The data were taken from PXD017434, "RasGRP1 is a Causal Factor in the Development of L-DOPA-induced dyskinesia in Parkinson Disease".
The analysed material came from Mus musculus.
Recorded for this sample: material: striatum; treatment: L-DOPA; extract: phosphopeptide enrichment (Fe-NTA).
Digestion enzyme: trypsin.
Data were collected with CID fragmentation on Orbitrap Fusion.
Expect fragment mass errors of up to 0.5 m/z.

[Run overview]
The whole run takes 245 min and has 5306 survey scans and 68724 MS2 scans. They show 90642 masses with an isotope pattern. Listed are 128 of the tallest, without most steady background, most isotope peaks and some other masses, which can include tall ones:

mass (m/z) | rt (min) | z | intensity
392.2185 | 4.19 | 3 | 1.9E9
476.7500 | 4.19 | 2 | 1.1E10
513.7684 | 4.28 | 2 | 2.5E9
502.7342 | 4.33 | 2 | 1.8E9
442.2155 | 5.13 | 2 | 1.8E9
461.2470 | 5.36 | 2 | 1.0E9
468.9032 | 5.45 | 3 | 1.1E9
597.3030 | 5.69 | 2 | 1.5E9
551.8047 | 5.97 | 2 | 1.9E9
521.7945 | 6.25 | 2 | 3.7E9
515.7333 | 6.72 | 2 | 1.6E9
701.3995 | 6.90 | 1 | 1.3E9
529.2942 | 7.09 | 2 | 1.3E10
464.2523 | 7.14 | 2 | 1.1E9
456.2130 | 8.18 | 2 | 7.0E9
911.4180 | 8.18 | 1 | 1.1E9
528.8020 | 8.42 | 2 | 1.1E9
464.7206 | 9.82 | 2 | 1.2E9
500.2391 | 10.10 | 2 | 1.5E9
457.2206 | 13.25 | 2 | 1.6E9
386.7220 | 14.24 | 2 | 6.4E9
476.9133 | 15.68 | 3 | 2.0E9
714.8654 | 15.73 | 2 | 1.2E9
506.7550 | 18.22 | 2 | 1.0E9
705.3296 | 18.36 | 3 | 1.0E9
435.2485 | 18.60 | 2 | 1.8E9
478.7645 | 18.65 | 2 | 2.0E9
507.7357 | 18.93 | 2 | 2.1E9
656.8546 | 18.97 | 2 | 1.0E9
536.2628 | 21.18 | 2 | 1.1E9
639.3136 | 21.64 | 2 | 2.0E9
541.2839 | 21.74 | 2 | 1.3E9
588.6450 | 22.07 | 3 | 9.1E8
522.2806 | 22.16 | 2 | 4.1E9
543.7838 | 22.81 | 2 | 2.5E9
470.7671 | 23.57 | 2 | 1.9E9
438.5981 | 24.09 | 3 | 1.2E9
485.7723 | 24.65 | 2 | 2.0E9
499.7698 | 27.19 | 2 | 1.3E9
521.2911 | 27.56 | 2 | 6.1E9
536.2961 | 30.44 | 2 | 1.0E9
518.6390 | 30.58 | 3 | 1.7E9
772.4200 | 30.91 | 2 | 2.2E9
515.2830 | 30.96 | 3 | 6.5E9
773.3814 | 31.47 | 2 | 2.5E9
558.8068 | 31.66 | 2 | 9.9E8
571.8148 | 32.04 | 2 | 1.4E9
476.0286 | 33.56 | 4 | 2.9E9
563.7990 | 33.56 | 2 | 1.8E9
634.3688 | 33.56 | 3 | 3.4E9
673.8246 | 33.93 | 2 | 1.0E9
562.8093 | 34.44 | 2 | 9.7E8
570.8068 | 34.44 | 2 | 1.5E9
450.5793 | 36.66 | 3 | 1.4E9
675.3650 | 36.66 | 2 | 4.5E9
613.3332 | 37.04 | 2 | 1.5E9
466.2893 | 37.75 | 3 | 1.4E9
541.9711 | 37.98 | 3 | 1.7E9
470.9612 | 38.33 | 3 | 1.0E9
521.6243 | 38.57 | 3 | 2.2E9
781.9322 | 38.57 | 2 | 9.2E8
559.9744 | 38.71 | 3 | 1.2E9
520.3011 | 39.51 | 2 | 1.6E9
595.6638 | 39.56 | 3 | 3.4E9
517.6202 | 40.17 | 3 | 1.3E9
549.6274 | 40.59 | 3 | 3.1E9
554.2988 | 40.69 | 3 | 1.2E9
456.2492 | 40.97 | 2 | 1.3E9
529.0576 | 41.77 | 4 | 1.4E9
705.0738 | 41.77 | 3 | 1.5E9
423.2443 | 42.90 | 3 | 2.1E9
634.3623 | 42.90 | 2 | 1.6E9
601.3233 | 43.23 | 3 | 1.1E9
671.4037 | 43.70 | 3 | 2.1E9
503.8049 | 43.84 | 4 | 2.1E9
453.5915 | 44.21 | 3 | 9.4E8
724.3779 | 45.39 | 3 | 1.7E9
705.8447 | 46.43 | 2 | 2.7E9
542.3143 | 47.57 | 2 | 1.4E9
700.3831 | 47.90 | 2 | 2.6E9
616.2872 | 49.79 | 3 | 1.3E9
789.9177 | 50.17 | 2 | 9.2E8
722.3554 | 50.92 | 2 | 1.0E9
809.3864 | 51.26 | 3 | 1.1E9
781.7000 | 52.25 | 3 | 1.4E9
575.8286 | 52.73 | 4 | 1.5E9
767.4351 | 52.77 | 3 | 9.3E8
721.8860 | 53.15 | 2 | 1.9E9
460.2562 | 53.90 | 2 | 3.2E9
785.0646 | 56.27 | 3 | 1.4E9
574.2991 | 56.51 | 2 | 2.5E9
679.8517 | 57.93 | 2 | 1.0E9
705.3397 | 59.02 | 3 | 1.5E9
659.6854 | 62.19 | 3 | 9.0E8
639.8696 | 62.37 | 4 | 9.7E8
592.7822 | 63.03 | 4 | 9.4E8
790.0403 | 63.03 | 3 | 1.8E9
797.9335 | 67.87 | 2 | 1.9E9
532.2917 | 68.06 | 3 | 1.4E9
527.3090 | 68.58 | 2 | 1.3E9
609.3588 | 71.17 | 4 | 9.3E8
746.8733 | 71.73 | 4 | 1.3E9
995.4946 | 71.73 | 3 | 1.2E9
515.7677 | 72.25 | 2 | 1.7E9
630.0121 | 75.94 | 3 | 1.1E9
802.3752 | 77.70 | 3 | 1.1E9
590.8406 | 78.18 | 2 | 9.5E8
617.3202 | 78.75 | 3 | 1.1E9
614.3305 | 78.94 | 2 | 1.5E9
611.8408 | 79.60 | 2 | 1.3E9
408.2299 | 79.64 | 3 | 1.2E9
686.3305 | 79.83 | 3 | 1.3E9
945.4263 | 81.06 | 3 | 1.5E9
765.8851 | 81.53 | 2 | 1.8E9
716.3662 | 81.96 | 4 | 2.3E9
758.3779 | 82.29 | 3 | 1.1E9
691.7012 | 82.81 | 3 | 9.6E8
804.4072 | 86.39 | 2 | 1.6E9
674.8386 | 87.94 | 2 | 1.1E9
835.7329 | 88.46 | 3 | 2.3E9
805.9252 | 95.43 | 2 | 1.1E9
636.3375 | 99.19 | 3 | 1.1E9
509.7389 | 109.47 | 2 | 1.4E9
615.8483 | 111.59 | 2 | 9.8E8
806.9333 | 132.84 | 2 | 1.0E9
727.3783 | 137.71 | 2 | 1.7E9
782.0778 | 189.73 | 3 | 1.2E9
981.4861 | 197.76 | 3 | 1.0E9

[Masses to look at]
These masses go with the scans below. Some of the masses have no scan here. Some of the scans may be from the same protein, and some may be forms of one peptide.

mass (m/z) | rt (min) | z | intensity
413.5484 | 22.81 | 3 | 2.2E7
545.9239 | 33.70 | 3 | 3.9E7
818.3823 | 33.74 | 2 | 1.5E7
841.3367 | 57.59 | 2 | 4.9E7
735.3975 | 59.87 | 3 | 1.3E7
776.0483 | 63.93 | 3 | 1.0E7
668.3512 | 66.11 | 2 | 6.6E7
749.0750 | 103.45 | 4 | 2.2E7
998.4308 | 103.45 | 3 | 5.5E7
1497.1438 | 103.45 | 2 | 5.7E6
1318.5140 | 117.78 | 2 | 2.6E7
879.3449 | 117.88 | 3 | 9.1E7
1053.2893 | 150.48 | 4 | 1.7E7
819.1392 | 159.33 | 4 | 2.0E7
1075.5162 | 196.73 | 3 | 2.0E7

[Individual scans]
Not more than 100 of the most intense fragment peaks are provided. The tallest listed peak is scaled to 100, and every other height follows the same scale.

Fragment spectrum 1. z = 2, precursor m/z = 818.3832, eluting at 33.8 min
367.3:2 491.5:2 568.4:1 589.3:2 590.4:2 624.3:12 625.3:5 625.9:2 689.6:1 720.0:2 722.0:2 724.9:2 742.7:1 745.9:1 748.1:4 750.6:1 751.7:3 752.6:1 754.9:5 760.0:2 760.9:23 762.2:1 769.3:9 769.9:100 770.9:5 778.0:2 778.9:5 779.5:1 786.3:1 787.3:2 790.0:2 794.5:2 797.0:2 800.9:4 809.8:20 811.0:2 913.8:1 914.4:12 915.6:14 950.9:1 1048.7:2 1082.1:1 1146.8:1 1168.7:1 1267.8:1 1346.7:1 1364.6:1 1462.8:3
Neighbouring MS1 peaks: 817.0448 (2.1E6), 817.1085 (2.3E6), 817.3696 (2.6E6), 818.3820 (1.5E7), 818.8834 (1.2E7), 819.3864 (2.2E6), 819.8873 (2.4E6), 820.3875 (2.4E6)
Ion assignments:
y5 589.3
b4-H3PO4 624.3
b4-H3PO4 13C 625.3
precursor-H3PO4 2+ 769.3
y8 914.4
b8-H3PO4 1048.7
Suggested sequence: [TMT6plex]-HTSS[Phospho]PEVVAEDR (0.85) / [TMT6plex]-HTS[Phospho]SPEVVAEDR (0.10)

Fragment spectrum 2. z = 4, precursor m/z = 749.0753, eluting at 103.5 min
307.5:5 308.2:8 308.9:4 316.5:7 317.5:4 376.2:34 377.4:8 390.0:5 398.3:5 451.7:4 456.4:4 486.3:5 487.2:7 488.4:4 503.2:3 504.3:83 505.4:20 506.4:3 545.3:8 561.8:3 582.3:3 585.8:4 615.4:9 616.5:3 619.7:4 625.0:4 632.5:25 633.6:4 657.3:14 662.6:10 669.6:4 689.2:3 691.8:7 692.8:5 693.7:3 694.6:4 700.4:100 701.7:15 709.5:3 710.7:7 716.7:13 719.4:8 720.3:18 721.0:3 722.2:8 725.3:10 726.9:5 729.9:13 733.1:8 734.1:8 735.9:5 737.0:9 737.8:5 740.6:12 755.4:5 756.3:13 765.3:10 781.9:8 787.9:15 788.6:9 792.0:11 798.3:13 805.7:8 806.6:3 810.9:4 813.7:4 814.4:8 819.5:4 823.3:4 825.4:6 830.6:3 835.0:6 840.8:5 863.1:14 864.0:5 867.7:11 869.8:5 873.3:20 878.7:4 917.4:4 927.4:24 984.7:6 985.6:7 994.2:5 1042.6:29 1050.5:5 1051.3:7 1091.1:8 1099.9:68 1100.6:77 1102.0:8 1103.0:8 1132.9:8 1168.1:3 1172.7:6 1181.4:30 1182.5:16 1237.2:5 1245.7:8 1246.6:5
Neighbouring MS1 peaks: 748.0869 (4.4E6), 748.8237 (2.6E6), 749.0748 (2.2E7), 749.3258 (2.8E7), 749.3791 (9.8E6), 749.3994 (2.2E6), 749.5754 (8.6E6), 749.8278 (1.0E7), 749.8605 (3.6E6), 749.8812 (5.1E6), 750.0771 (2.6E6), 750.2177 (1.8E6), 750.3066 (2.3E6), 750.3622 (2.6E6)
Ion assignments:
y1 376.2
y2 504.3
y2 13C 505.4
y3-NH3 615.4
y3-NH3 13C 616.5
y3 632.5
y3 13C 633.6
b9-H3PO4 2+ 756.3
y11-H3PO4 2+ 792.0
b9 2+ 805.7
b10 2+ 863.1
b11 2+ 927.4
b13 2+ 1042.6
b14 2+ 1099.9
b15-H3PO4 2+ 1132.9
b15 2+ 1181.4
b16 2+ 1245.7
Suggested sequence: [TMT6plex]-K[TMT6plex]SLDS[Phospho]DES[Phospho]EDEDDDYQQK[TMT6plex] (0.80) / [TMT6plex]-K[TMT6plex]S[Phospho]LDSDES[Phospho]EDEDDDYQQK[TMT6plex] (0.15)

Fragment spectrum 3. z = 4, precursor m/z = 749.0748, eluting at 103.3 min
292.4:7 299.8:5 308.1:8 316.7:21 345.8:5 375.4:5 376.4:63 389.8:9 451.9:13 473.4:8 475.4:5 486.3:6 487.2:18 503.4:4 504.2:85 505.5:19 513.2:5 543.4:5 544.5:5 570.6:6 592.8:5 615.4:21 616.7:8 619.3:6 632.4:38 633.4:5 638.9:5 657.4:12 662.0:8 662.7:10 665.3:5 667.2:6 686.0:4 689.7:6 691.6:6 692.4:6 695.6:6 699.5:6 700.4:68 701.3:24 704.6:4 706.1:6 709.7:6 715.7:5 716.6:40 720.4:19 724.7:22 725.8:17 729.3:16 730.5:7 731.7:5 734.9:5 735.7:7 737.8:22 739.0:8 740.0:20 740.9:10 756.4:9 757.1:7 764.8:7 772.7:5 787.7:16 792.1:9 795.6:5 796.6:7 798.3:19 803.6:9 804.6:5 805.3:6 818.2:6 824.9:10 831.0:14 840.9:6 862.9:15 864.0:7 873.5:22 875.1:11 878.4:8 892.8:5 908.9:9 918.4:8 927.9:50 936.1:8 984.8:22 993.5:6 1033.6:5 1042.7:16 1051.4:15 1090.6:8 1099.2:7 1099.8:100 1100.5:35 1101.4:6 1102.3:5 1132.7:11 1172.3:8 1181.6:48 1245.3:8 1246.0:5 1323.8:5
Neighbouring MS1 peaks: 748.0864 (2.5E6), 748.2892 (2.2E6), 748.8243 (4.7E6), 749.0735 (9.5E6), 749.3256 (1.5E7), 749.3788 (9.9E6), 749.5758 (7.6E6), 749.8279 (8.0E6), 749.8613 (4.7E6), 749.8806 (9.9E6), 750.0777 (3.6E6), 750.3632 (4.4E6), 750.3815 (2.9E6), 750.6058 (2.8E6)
Ion assignments:
y3 2+ 316.7
y1 376.4
b4 2+ 451.9
y2 504.2
y3-NH3 615.4
y3 632.4
y3 13C 633.4
b7 2+ or b2-NH3 657.4
precursor-H3PO4 4+ 724.7
b9-H3PO4 2+ 756.4
b3 787.7
y11-H3PO4 2+ 792.1
y4 795.6
y11 2+ 840.9
b10 2+ 862.9
b11-H3PO4 2+ 878.4
b12-H3PO4 2+ 936.1
b12 2+ 984.8
b13-H3PO4 2+ 993.5
b13 2+ 1042.7
b14 2+ 1099.8
b15-H3PO4 2+ 1132.7
b15 2+ 1181.6
Suggested sequence: [TMT6plex]-K[TMT6plex]SLDS[Phospho]DES[Phospho]EDEDDDYQQK[TMT6plex] (0.95)

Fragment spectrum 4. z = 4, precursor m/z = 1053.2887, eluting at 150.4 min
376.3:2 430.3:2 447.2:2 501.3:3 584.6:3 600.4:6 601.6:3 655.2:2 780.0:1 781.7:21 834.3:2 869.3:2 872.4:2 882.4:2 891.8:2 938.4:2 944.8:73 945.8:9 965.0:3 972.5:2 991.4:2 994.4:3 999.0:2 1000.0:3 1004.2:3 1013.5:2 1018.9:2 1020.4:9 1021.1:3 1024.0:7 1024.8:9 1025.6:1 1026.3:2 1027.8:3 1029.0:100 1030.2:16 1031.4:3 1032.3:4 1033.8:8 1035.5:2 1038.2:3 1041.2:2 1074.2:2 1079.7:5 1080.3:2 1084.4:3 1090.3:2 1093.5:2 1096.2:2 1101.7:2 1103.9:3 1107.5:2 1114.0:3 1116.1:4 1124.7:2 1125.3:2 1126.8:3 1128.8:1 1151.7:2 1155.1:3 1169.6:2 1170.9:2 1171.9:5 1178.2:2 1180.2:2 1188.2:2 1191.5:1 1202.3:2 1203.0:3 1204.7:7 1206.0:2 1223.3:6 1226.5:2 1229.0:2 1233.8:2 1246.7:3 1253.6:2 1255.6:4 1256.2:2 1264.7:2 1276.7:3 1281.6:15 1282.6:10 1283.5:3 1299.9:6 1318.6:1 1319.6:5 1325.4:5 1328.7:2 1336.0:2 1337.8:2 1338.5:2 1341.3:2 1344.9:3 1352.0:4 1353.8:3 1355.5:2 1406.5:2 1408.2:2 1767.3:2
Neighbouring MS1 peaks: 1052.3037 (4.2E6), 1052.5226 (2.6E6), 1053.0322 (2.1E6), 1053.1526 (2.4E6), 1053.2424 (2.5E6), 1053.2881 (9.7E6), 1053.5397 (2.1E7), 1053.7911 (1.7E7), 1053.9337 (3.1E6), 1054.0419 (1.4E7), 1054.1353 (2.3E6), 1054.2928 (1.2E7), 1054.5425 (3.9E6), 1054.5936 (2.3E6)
Ion assignments:
b3 501.3
b4 600.4
y10 2+ 781.7
y7 1020.4
precursor-H3PO4 4+ 1029.0
b8 1084.4
b11-H2O 1281.6
b11-H2O 13C 1282.6
b20 2+ 1325.4
Suggested sequence: [TMT6plex]-EAAVPEEEGGTPEK[TMT6plex]EIS[Phospho]IEDAK[TMT6plex]LEGEEEAK[TMT6plex] (0.85) / [TMT6plex]-EAAVPEEEGGT[Phospho]PEK[TMT6plex]EISIEDAK[TMT6plex]LEGEEEAK[TMT6plex] (0.15)

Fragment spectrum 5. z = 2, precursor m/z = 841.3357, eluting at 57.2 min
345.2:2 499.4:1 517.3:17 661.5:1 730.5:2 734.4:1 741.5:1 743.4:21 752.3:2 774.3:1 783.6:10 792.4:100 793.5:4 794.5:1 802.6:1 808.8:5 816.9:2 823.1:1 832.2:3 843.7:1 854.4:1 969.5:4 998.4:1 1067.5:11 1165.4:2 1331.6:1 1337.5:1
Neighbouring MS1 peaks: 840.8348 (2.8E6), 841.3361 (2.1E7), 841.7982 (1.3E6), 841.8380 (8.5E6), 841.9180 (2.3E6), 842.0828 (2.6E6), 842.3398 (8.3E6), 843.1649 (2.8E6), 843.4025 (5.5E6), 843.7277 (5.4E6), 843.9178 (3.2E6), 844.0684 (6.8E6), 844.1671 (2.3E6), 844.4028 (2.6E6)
Ion assignments:
b1 345.2
y5 or b3 517.3
precursor-H3PO4 2+ 792.4
precursor-H2O 2+ 832.2
b8 998.4
y11-H3PO4 or b9-H3PO4 1067.5
Suggested sequence: [TMT6plex]-DGDSGS[Phospho]LGS[Phospho]PSASR (0.40) / [TMT6plex]-DGDSGS[Phospho]LGSPSAS[Phospho]R (0.20) / [TMT6plex]-DGDSGS[Phospho]LGSPS[Phospho]ASR (0.20) / [TMT6plex]-DGDS[Phospho]GSLGS[Phospho]PSASR (0.10)

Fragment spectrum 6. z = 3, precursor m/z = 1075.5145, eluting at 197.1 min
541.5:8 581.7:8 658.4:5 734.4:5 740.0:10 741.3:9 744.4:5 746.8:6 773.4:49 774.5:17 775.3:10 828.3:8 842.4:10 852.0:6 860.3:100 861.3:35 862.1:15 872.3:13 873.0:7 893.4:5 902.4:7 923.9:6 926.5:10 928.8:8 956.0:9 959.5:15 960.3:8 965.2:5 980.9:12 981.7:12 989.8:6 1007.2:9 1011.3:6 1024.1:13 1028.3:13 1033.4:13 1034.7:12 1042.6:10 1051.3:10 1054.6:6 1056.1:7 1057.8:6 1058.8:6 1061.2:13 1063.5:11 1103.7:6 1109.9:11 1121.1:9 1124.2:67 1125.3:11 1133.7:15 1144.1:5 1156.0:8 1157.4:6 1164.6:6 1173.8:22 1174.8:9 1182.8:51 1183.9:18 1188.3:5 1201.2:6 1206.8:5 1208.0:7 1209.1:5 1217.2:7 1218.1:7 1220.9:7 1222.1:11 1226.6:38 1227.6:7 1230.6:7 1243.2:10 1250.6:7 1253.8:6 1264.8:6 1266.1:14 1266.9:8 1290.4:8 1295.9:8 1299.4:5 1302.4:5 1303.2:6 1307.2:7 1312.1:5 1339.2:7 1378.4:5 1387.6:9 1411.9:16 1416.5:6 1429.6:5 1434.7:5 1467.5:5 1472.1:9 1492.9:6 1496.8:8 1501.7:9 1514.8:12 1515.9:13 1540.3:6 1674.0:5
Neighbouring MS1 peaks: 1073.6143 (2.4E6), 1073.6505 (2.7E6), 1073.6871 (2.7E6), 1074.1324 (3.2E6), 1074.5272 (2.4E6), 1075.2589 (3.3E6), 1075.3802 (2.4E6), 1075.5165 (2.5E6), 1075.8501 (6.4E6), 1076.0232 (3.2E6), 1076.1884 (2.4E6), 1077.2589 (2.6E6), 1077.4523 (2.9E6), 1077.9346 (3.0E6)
Ion assignments:
b4 734.4
y15 2+ 741.3
y8 773.4
y8 13C 774.5
y9-H2O 842.4
y9 860.3
y9 13C 861.3
y10 959.5
b17-H2O 2+ 1024.1
b17 2+ 1033.4
precursor-H3PO4 3+ 1042.6
b19-H2O 2+ 1124.2
b20-H2O 2+ 1173.8
b20 2+ 1182.8
b21 2+ 1226.6
y26 2+ 1303.2
b11-H2O 1496.8
b11 1514.8
b11 13C 1515.9
Suggested sequence: [TMT6plex]-IYIDS[Phospho]PTNTSISAASFSSLVSPQGGDGSR picked at isotope +1 (0.30) / [TMT6plex]-IYIDSPTN[Deamidated]T[Phospho]SISAASFSSLVSPQGGDGSR (0.20) / [TMT6plex]-IYIDSPTNTSIS[Phospho]AASFSSLVSPQGGDGSR picked at isotope +1 (0.10) / [TMT6plex]-IYIDSPTNTS[Phospho]ISAASFSSLVSPQGGDGSR picked at isotope +1 (0.05)

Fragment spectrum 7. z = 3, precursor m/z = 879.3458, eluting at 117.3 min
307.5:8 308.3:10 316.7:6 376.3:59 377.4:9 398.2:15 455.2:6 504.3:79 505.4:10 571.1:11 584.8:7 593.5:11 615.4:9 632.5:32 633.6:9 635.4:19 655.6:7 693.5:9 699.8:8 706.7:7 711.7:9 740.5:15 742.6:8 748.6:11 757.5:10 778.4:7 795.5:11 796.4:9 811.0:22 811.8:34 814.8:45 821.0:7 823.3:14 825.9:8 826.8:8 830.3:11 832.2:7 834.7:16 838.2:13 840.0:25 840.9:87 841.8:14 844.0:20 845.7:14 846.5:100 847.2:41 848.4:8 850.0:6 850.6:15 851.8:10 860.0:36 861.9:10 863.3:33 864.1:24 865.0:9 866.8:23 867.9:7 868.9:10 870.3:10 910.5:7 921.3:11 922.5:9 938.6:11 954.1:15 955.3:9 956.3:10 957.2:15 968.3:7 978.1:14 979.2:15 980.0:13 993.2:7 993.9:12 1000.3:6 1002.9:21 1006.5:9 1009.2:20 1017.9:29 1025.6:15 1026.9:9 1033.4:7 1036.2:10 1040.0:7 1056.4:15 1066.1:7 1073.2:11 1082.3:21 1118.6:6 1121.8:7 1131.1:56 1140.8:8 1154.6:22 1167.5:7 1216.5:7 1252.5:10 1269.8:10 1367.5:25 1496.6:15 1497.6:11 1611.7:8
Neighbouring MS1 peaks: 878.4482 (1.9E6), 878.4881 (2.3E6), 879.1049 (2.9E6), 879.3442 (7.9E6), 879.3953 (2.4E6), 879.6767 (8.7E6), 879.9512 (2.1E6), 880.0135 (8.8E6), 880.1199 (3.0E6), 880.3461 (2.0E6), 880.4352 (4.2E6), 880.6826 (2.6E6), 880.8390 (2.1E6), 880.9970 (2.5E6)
Ion assignments:
y3 2+ 316.7
y1 376.3
y1 13C 377.4
y2 504.3
y2 13C 505.4
y7 2+ 571.1
y3-NH3 615.4
y3 632.5
y3 13C 633.6
y8 2+ or b9-H3PO4 2+ 635.4
b10-H3PO4 2+ 699.8
y10 2+ or b11-H3PO4 2+ 757.5
y4-NH3 778.4
y4 795.5
b12-H3PO4 2+ 814.8
y11 2+ 840.9
precursor-H3PO4 3+ 846.5
y5 910.5
b13 2+ 921.3
b14-H3PO4 2+ or y13-H2O 2+ 954.1
b6 956.3
b14-H2O 2+ 993.9
b14 2+ 1002.9
b15-H3PO4 2+ 1017.9
y6 1025.6
b16-H3PO4 2+ 1082.3
b16-H2O 2+ 1121.8
b16 2+ 1131.1
y7 1140.8
b8-H3PO4 1154.6
b8 1252.5
b9 1367.5
b10 1496.6
b10 13C 1497.6
b11 1611.7
Suggested sequence: [TMT6plex]-SLDS[Phospho]DES[Phospho]EDEDDDYQQK[TMT6plex] (0.45) / [TMT6plex]-S[Phospho]LDS[Phospho]DESEDEDDDYQQK[TMT6plex] (0.35) / [TMT6plex]-S[Phospho]LDSDES[Phospho]EDEDDDYQQK[TMT6plex] (0.20)

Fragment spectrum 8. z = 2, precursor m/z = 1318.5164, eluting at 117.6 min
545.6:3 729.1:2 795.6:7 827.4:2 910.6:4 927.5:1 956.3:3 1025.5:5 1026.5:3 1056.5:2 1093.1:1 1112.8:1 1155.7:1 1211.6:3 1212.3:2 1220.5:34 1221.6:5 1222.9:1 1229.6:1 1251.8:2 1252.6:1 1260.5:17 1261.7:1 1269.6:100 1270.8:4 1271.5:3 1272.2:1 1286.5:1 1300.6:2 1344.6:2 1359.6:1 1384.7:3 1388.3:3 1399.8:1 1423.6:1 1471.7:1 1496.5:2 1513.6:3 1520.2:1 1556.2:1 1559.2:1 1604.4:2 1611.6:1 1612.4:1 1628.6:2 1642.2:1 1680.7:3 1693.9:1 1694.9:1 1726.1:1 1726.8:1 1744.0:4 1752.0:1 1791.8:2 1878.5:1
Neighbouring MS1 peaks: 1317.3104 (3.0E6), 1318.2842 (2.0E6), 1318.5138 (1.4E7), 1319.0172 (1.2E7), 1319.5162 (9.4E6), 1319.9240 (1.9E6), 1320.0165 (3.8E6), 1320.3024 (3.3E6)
Ion assignments:
b3 545.6
y4 795.6
y5 910.6
b6 956.3
y8-H2O 1251.8
y9 1384.7
b11-H3PO4 1513.6
b12-H3PO4 1628.6
y11 1680.7
y12-H2O 1791.8
Suggested sequence: [TMT6plex]-SLDS[Phospho]DES[Phospho]EDEDDDYQQK[TMT6plex] (0.80) / [TMT6plex]-S[Phospho]LDSDES[Phospho]EDEDDDYQQK[TMT6plex] (0.20)

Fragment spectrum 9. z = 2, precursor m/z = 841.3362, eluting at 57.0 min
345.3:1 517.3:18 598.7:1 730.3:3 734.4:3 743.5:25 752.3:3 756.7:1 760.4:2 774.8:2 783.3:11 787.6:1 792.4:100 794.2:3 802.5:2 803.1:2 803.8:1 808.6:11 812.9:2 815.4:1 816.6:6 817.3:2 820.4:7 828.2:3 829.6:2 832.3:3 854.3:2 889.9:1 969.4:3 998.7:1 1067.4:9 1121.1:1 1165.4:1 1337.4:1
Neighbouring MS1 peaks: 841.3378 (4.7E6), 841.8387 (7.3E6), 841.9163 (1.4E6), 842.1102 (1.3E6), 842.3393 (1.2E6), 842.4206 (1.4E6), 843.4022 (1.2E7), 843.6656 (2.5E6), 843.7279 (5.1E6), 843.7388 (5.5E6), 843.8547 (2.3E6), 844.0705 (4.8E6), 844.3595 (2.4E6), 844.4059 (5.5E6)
Ion assignments:
y5 or b3 517.3
b6-H3PO4 730.3
precursor-H3PO4 2+ 792.4
b6 828.2
precursor-H2O 2+ 832.3
y11-H3PO4 or b9-H3PO4 1067.4
Suggested sequence: [TMT6plex]-DGDS[Phospho]GSLGS[Phospho]PSASR (0.25) / [TMT6plex]-DGDSGS[Phospho]LGS[Phospho]PSASR (0.20) / [TMT6plex]-DGDSGS[Phospho]LGSPSAS[Phospho]R (0.15) / [TMT6plex]-DGDSGS[Phospho]LGSPS[Phospho]ASR (0.10)

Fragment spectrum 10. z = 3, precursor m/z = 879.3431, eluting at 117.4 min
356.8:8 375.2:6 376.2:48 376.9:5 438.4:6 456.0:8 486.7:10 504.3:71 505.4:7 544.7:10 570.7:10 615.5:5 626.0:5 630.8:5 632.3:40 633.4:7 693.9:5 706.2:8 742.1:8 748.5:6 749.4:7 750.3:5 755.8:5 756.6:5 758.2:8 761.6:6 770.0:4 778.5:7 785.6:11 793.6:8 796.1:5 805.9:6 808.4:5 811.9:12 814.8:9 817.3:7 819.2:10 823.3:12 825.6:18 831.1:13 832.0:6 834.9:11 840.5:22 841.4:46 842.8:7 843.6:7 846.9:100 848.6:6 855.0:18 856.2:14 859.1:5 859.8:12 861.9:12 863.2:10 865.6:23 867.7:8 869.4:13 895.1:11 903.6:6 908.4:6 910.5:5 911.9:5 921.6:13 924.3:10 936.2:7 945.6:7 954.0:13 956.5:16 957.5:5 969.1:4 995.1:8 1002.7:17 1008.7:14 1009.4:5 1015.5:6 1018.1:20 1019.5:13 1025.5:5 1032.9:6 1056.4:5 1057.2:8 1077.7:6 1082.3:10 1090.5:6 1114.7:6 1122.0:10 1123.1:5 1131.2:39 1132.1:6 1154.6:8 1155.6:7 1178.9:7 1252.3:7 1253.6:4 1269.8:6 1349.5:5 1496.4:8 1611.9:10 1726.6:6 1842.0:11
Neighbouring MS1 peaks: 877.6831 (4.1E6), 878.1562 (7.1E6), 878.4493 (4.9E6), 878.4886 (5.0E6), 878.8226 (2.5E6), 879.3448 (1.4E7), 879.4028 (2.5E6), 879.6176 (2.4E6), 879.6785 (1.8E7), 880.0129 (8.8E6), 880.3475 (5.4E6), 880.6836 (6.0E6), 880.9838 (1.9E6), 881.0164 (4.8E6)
Relative to scan 3, the neutral mass is about 357.26 Da lighter. The peaks in common include that scan's y1, y2, y3 and y11 2+. Moved by the same mass, divided by the ion's charge: scan 3's b14 2+ to 921.6 (b13 2+ here), b15 2+ to 1002.7 (b14 2+ here).
Ion assignments:
y1 376.2
y2 504.3
y2 13C 505.4
y7 2+ 570.7
y3 632.3
y3 13C 633.4
y4-NH3 778.5
b12-H3PO4 2+ 814.8
y11 2+ 840.5
precursor-H3PO4 3+ 846.9
b12-H2O 2+ 855.0
y5 910.5
b13 2+ 921.6
b14-H3PO4 2+ or y13-H2O 2+ 954.0
b6 956.5
b6 13C 957.5
b14 2+ 1002.7
b15-H3PO4 2+ 1018.1
b16-H3PO4 2+ 1082.3
b16-H2O 2+ 1122.0
b16 2+ 1131.2
b8 1252.3
b9-H2O 1349.5
b10 1496.4
b12 1726.6
Suggested sequence: [TMT6plex]-SLDS[Phospho]DES[Phospho]EDEDDDYQQK[TMT6plex] (0.65) / [TMT6plex]-S[Phospho]LDSDES[Phospho]EDEDDDYQQK[TMT6plex] (0.25) / [TMT6plex]-S[Phospho]LDS[Phospho]DESEDEDDDYQQK[TMT6plex] (0.05)

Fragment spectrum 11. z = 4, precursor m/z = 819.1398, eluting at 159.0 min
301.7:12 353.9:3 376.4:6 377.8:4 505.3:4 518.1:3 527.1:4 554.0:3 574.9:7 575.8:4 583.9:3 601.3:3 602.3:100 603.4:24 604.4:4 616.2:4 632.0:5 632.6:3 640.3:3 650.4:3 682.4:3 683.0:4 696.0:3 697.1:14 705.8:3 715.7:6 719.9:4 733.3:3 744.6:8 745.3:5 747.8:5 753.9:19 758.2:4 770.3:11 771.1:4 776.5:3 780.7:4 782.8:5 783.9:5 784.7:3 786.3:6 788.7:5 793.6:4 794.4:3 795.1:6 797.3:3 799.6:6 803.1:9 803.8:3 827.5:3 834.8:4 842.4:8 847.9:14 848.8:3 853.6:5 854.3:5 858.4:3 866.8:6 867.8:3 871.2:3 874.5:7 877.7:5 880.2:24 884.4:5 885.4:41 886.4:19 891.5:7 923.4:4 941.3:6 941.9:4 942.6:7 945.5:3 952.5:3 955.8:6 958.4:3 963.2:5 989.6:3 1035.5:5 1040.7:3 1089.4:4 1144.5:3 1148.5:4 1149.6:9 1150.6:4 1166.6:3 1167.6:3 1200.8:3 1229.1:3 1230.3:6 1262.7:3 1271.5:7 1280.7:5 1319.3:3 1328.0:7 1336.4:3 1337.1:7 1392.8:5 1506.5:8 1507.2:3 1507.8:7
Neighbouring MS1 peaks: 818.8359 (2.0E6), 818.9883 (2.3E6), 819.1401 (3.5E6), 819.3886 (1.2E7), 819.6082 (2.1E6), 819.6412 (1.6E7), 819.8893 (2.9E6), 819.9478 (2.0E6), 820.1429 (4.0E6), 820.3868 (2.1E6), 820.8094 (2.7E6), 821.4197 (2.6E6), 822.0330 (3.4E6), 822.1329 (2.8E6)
Ion assignments:
y3 2+ 301.7
y2 505.3
y3 602.3
y3 13C 603.4
b10 2+ 697.1
b5 858.4
b6 945.5
b11 1506.5
Suggested sequence: [TMT6plex]-QSS[Phospho]MDSEGNFNPQPVDTSNITIPEK[TMT6plex] (0.40) / [TMT6plex]-QS[Phospho]SMDSEGNFNPQPVDTSNITIPEK[TMT6plex] (0.35) / [TMT6plex]-QSSMDS[Phospho]EGNFNPQPVDTSNITIPEK[TMT6plex] (0.15)

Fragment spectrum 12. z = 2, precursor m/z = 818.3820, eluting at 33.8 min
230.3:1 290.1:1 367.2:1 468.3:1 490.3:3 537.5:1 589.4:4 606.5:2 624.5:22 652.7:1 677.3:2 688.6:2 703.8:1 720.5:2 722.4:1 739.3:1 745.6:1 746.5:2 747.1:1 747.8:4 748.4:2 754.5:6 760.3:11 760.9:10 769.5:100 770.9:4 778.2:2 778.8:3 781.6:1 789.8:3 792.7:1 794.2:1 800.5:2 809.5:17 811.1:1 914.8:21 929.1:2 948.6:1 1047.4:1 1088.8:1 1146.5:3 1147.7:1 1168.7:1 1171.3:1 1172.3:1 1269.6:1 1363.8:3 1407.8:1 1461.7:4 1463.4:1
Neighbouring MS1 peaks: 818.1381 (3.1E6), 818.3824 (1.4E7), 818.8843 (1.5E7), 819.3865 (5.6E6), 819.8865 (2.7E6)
Ion assignments:
y4 490.3
y5 589.4
b4-H3PO4 624.5
precursor-H3PO4 2+ 769.5
y7-NH3 800.5
precursor-H2O 2+ 809.5
y8 914.8
b8 1146.5
b11-H3PO4 1363.8
b11 1461.7
Suggested sequence: [TMT6plex]-HTSS[Phospho]PEVVAEDR (0.85) / [TMT6plex]-HTS[Phospho]SPEVVAEDR (0.10)

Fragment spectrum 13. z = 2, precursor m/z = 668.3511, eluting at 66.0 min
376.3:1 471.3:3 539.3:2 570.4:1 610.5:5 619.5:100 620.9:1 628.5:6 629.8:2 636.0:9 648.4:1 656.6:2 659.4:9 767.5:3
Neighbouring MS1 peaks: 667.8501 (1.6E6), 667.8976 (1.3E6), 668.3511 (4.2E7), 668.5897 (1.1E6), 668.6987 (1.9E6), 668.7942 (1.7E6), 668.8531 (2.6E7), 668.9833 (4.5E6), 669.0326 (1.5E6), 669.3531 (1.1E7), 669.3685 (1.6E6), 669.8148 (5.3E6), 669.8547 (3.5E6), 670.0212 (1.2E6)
Ion assignments:
y1 376.3
b3-H3PO4 471.3
y2 539.3
b4-H3PO4 570.4
precursor-H3PO4 2+ 619.5
precursor-H2O 2+ 659.4
y4 767.5
Suggested sequence: [TMT6plex]-TAS[Phospho]VEYK[TMT6plex] (0.65) / [TMT6plex]-T[Phospho]ASVEYK[TMT6plex] (0.25)

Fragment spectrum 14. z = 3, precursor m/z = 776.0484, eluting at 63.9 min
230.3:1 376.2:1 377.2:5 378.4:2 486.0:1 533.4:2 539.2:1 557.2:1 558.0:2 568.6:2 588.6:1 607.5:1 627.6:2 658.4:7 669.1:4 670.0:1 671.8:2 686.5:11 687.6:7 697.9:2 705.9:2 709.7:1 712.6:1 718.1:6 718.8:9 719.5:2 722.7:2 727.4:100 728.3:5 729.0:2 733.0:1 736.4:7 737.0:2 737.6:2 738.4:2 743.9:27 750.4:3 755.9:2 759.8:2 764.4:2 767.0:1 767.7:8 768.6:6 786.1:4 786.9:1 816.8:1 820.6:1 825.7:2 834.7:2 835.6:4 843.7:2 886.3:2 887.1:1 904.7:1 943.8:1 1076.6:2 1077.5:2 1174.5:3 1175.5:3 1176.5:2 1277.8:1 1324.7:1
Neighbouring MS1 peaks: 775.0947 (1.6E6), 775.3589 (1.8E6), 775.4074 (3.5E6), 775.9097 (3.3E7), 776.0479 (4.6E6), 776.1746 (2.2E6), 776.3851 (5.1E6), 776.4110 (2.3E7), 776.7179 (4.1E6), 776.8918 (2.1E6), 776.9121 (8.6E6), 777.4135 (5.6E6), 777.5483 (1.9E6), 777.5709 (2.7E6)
Ion assignments:
b4 658.4
b11-H3PO4 2+ 669.1
a5 727.4
y13-H3PO4 2+ 737.6
b13-H3PO4 2+ 767.7
Suggested sequence: [TMT6plex]-IAEDPSRDGPS[Phospho]PTSGSSK[TMT6plex] (0.65) / [TMT6plex]-IAEDPS[Phospho]RDGPSPTSGSSK[TMT6plex] (0.15)

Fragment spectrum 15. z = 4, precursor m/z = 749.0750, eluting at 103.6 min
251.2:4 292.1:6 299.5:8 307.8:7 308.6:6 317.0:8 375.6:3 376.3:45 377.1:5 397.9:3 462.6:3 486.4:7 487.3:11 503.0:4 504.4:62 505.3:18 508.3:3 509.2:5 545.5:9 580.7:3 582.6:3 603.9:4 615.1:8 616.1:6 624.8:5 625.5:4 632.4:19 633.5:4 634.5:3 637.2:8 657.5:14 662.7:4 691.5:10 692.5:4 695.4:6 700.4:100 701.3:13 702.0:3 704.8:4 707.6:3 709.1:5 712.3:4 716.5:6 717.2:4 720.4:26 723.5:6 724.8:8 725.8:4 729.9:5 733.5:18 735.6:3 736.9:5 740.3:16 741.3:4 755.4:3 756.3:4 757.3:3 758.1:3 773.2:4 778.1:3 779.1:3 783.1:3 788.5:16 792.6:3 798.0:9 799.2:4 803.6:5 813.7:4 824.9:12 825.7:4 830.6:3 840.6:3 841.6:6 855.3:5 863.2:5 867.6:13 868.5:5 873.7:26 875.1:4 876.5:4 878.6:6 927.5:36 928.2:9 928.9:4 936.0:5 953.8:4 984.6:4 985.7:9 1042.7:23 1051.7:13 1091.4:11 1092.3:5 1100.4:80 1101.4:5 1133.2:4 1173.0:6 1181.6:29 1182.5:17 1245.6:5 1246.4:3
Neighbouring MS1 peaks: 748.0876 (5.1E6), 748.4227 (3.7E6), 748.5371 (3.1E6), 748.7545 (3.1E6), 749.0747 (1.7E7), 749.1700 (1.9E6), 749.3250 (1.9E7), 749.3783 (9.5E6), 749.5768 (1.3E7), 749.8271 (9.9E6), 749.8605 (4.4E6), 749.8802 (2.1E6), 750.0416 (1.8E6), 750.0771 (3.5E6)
Same precursor as scan 3 and at about the same time. The peaks in common include scan 3's b13 2+, b15 2+, y1, y2, y3 and y3 2+.
Ion assignments:
y3 2+ 317.0
y1 376.3
y2-NH3 487.3
y2 504.4
y2 13C 505.3
y3 632.4
y3 13C 633.5
b7 2+ or b2-NH3 657.5
precursor-H3PO4 4+ 724.8
b11-H3PO4 2+ 878.6
b11 2+ 927.5
b12-H3PO4 2+ 936.0
b13 2+ 1042.7
b14 2+ 1100.4
b15 2+ 1181.6
Suggested sequence: [TMT6plex]-K[TMT6plex]SLDS[Phospho]DES[Phospho]EDEDDDYQQK[TMT6plex] (0.55) / [TMT6plex]-K[TMT6plex]S[Phospho]LDSDES[Phospho]EDEDDDYQQK[TMT6plex] (0.30) / [TMT6plex]-K[TMT6plex]S[Phospho]LDS[Phospho]DESEDEDDDYQQK[TMT6plex] (0.15)

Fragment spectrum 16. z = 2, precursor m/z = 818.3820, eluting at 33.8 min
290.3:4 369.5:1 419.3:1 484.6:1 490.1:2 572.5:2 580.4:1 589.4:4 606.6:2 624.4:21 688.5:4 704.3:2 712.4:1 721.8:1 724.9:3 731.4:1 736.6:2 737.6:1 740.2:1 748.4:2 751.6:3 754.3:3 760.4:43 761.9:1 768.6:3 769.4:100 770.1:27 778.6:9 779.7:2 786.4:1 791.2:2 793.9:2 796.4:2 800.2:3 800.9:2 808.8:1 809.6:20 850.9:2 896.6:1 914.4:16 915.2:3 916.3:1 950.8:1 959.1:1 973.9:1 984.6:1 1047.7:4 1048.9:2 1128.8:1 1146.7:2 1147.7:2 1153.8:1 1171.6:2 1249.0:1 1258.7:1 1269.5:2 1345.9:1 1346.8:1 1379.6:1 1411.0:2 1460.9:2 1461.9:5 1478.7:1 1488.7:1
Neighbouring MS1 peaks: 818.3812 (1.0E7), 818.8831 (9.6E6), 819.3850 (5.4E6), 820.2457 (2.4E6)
Same precursor as scan 12 and at about the same time. Recurring here: scan 12's b8, b11, y5 and y8.
Ion assignments:
y2 290.3
y5 589.4
b4-H3PO4 624.4
y6 688.5
precursor-H3PO4 2+ 769.4
precursor-H2O 2+ 809.6
y8 914.4
y8 13C 915.2
b7 1047.7
b8 1146.7
b8 13C 1147.7
y11-H3PO4 1171.6
y11 1269.5
b11 1461.9
Suggested sequence: [TMT6plex]-HTSS[Phospho]PEVVAEDR (0.80) / [TMT6plex]-HT[Phospho]SSPEVVAEDR (0.10) / [TMT6plex]-HTS[Phospho]SPEVVAEDR (0.10)

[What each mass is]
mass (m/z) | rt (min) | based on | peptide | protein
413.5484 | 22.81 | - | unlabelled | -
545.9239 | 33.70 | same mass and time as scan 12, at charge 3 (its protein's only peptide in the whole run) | [TMT6plex]-HTSS[Phospho]PEVVAEDR (site uncertain) | Ripor1 (rests on one peptide)
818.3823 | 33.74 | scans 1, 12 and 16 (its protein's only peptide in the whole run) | [TMT6plex]-HTSS[Phospho]PEVVAEDR (site uncertain) | Ripor1 (rests on one peptide)
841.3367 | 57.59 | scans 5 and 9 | [TMT6plex]-DGDSGS[Phospho]LGS[Phospho]PSASR (site uncertain) | Smpd3
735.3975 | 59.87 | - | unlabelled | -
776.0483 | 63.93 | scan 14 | [TMT6plex]-IAEDPSRDGPS[Phospho]PTSGSSK[TMT6plex] (site uncertain) | Ryr2
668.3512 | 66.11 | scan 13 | [TMT6plex]-TAS[Phospho]VEYK[TMT6plex] (site uncertain) | Smpd3
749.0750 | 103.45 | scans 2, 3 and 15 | [TMT6plex]-K[TMT6plex]SLDS[Phospho]DES[Phospho]EDEDDDYQQK[TMT6plex] | Pdap1
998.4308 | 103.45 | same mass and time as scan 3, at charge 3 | [TMT6plex]-K[TMT6plex]SLDS[Phospho]DES[Phospho]EDEDDDYQQK[TMT6plex] | Pdap1
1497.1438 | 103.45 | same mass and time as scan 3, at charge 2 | [TMT6plex]-K[TMT6plex]SLDS[Phospho]DES[Phospho]EDEDDDYQQK[TMT6plex] | Pdap1
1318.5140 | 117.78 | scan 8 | [TMT6plex]-SLDS[Phospho]DES[Phospho]EDEDDDYQQK[TMT6plex] (site uncertain) | Pdap1
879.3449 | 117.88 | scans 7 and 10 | [TMT6plex]-SLDS[Phospho]DES[Phospho]EDEDDDYQQK[TMT6plex] (site uncertain) | Pdap1
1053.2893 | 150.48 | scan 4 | [TMT6plex]-EAAVPEEEGGTPEK[TMT6plex]EIS[Phospho]IEDAK[TMT6plex]LEGEEEAK[TMT6plex] (site uncertain) | Ryr2
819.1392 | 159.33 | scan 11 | [TMT6plex]-QSS[Phospho]MDSEGNFNPQPVDTSNITIPEK[TMT6plex] (site uncertain) | Ryr2
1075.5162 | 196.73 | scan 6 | [TMT6plex]-IYIDS[Phospho]PTNTSISAASFSSLVSPQGGDGSR picked at isotope +1 (only a guess) | Smpd3, if the peptide is right

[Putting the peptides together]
- Scans 2, 3, 7, 8, 10 and 15: 2 peptides of 28 kDa heat- and acid-stable phosphoprotein (Pdap1, Q3UHX2). These scans cover residues 56-73 of its 181 residues.
- Scans 4, 11 and 14: 3 peptides of Ryanodine receptor 2 (Ryr2, E9Q401). These scans cover residues 1854-1883, 2352-2369 and 2691-2715 of its 4966 residues.
- Scans 5 and 13: 2 peptides of Sphingomyelin phosphodiesterase 3 (Smpd3, Q9JJY3). These scans cover residues 206-212 and 284-297 of its 655 residues. Scans 6 and 9 may belong here too.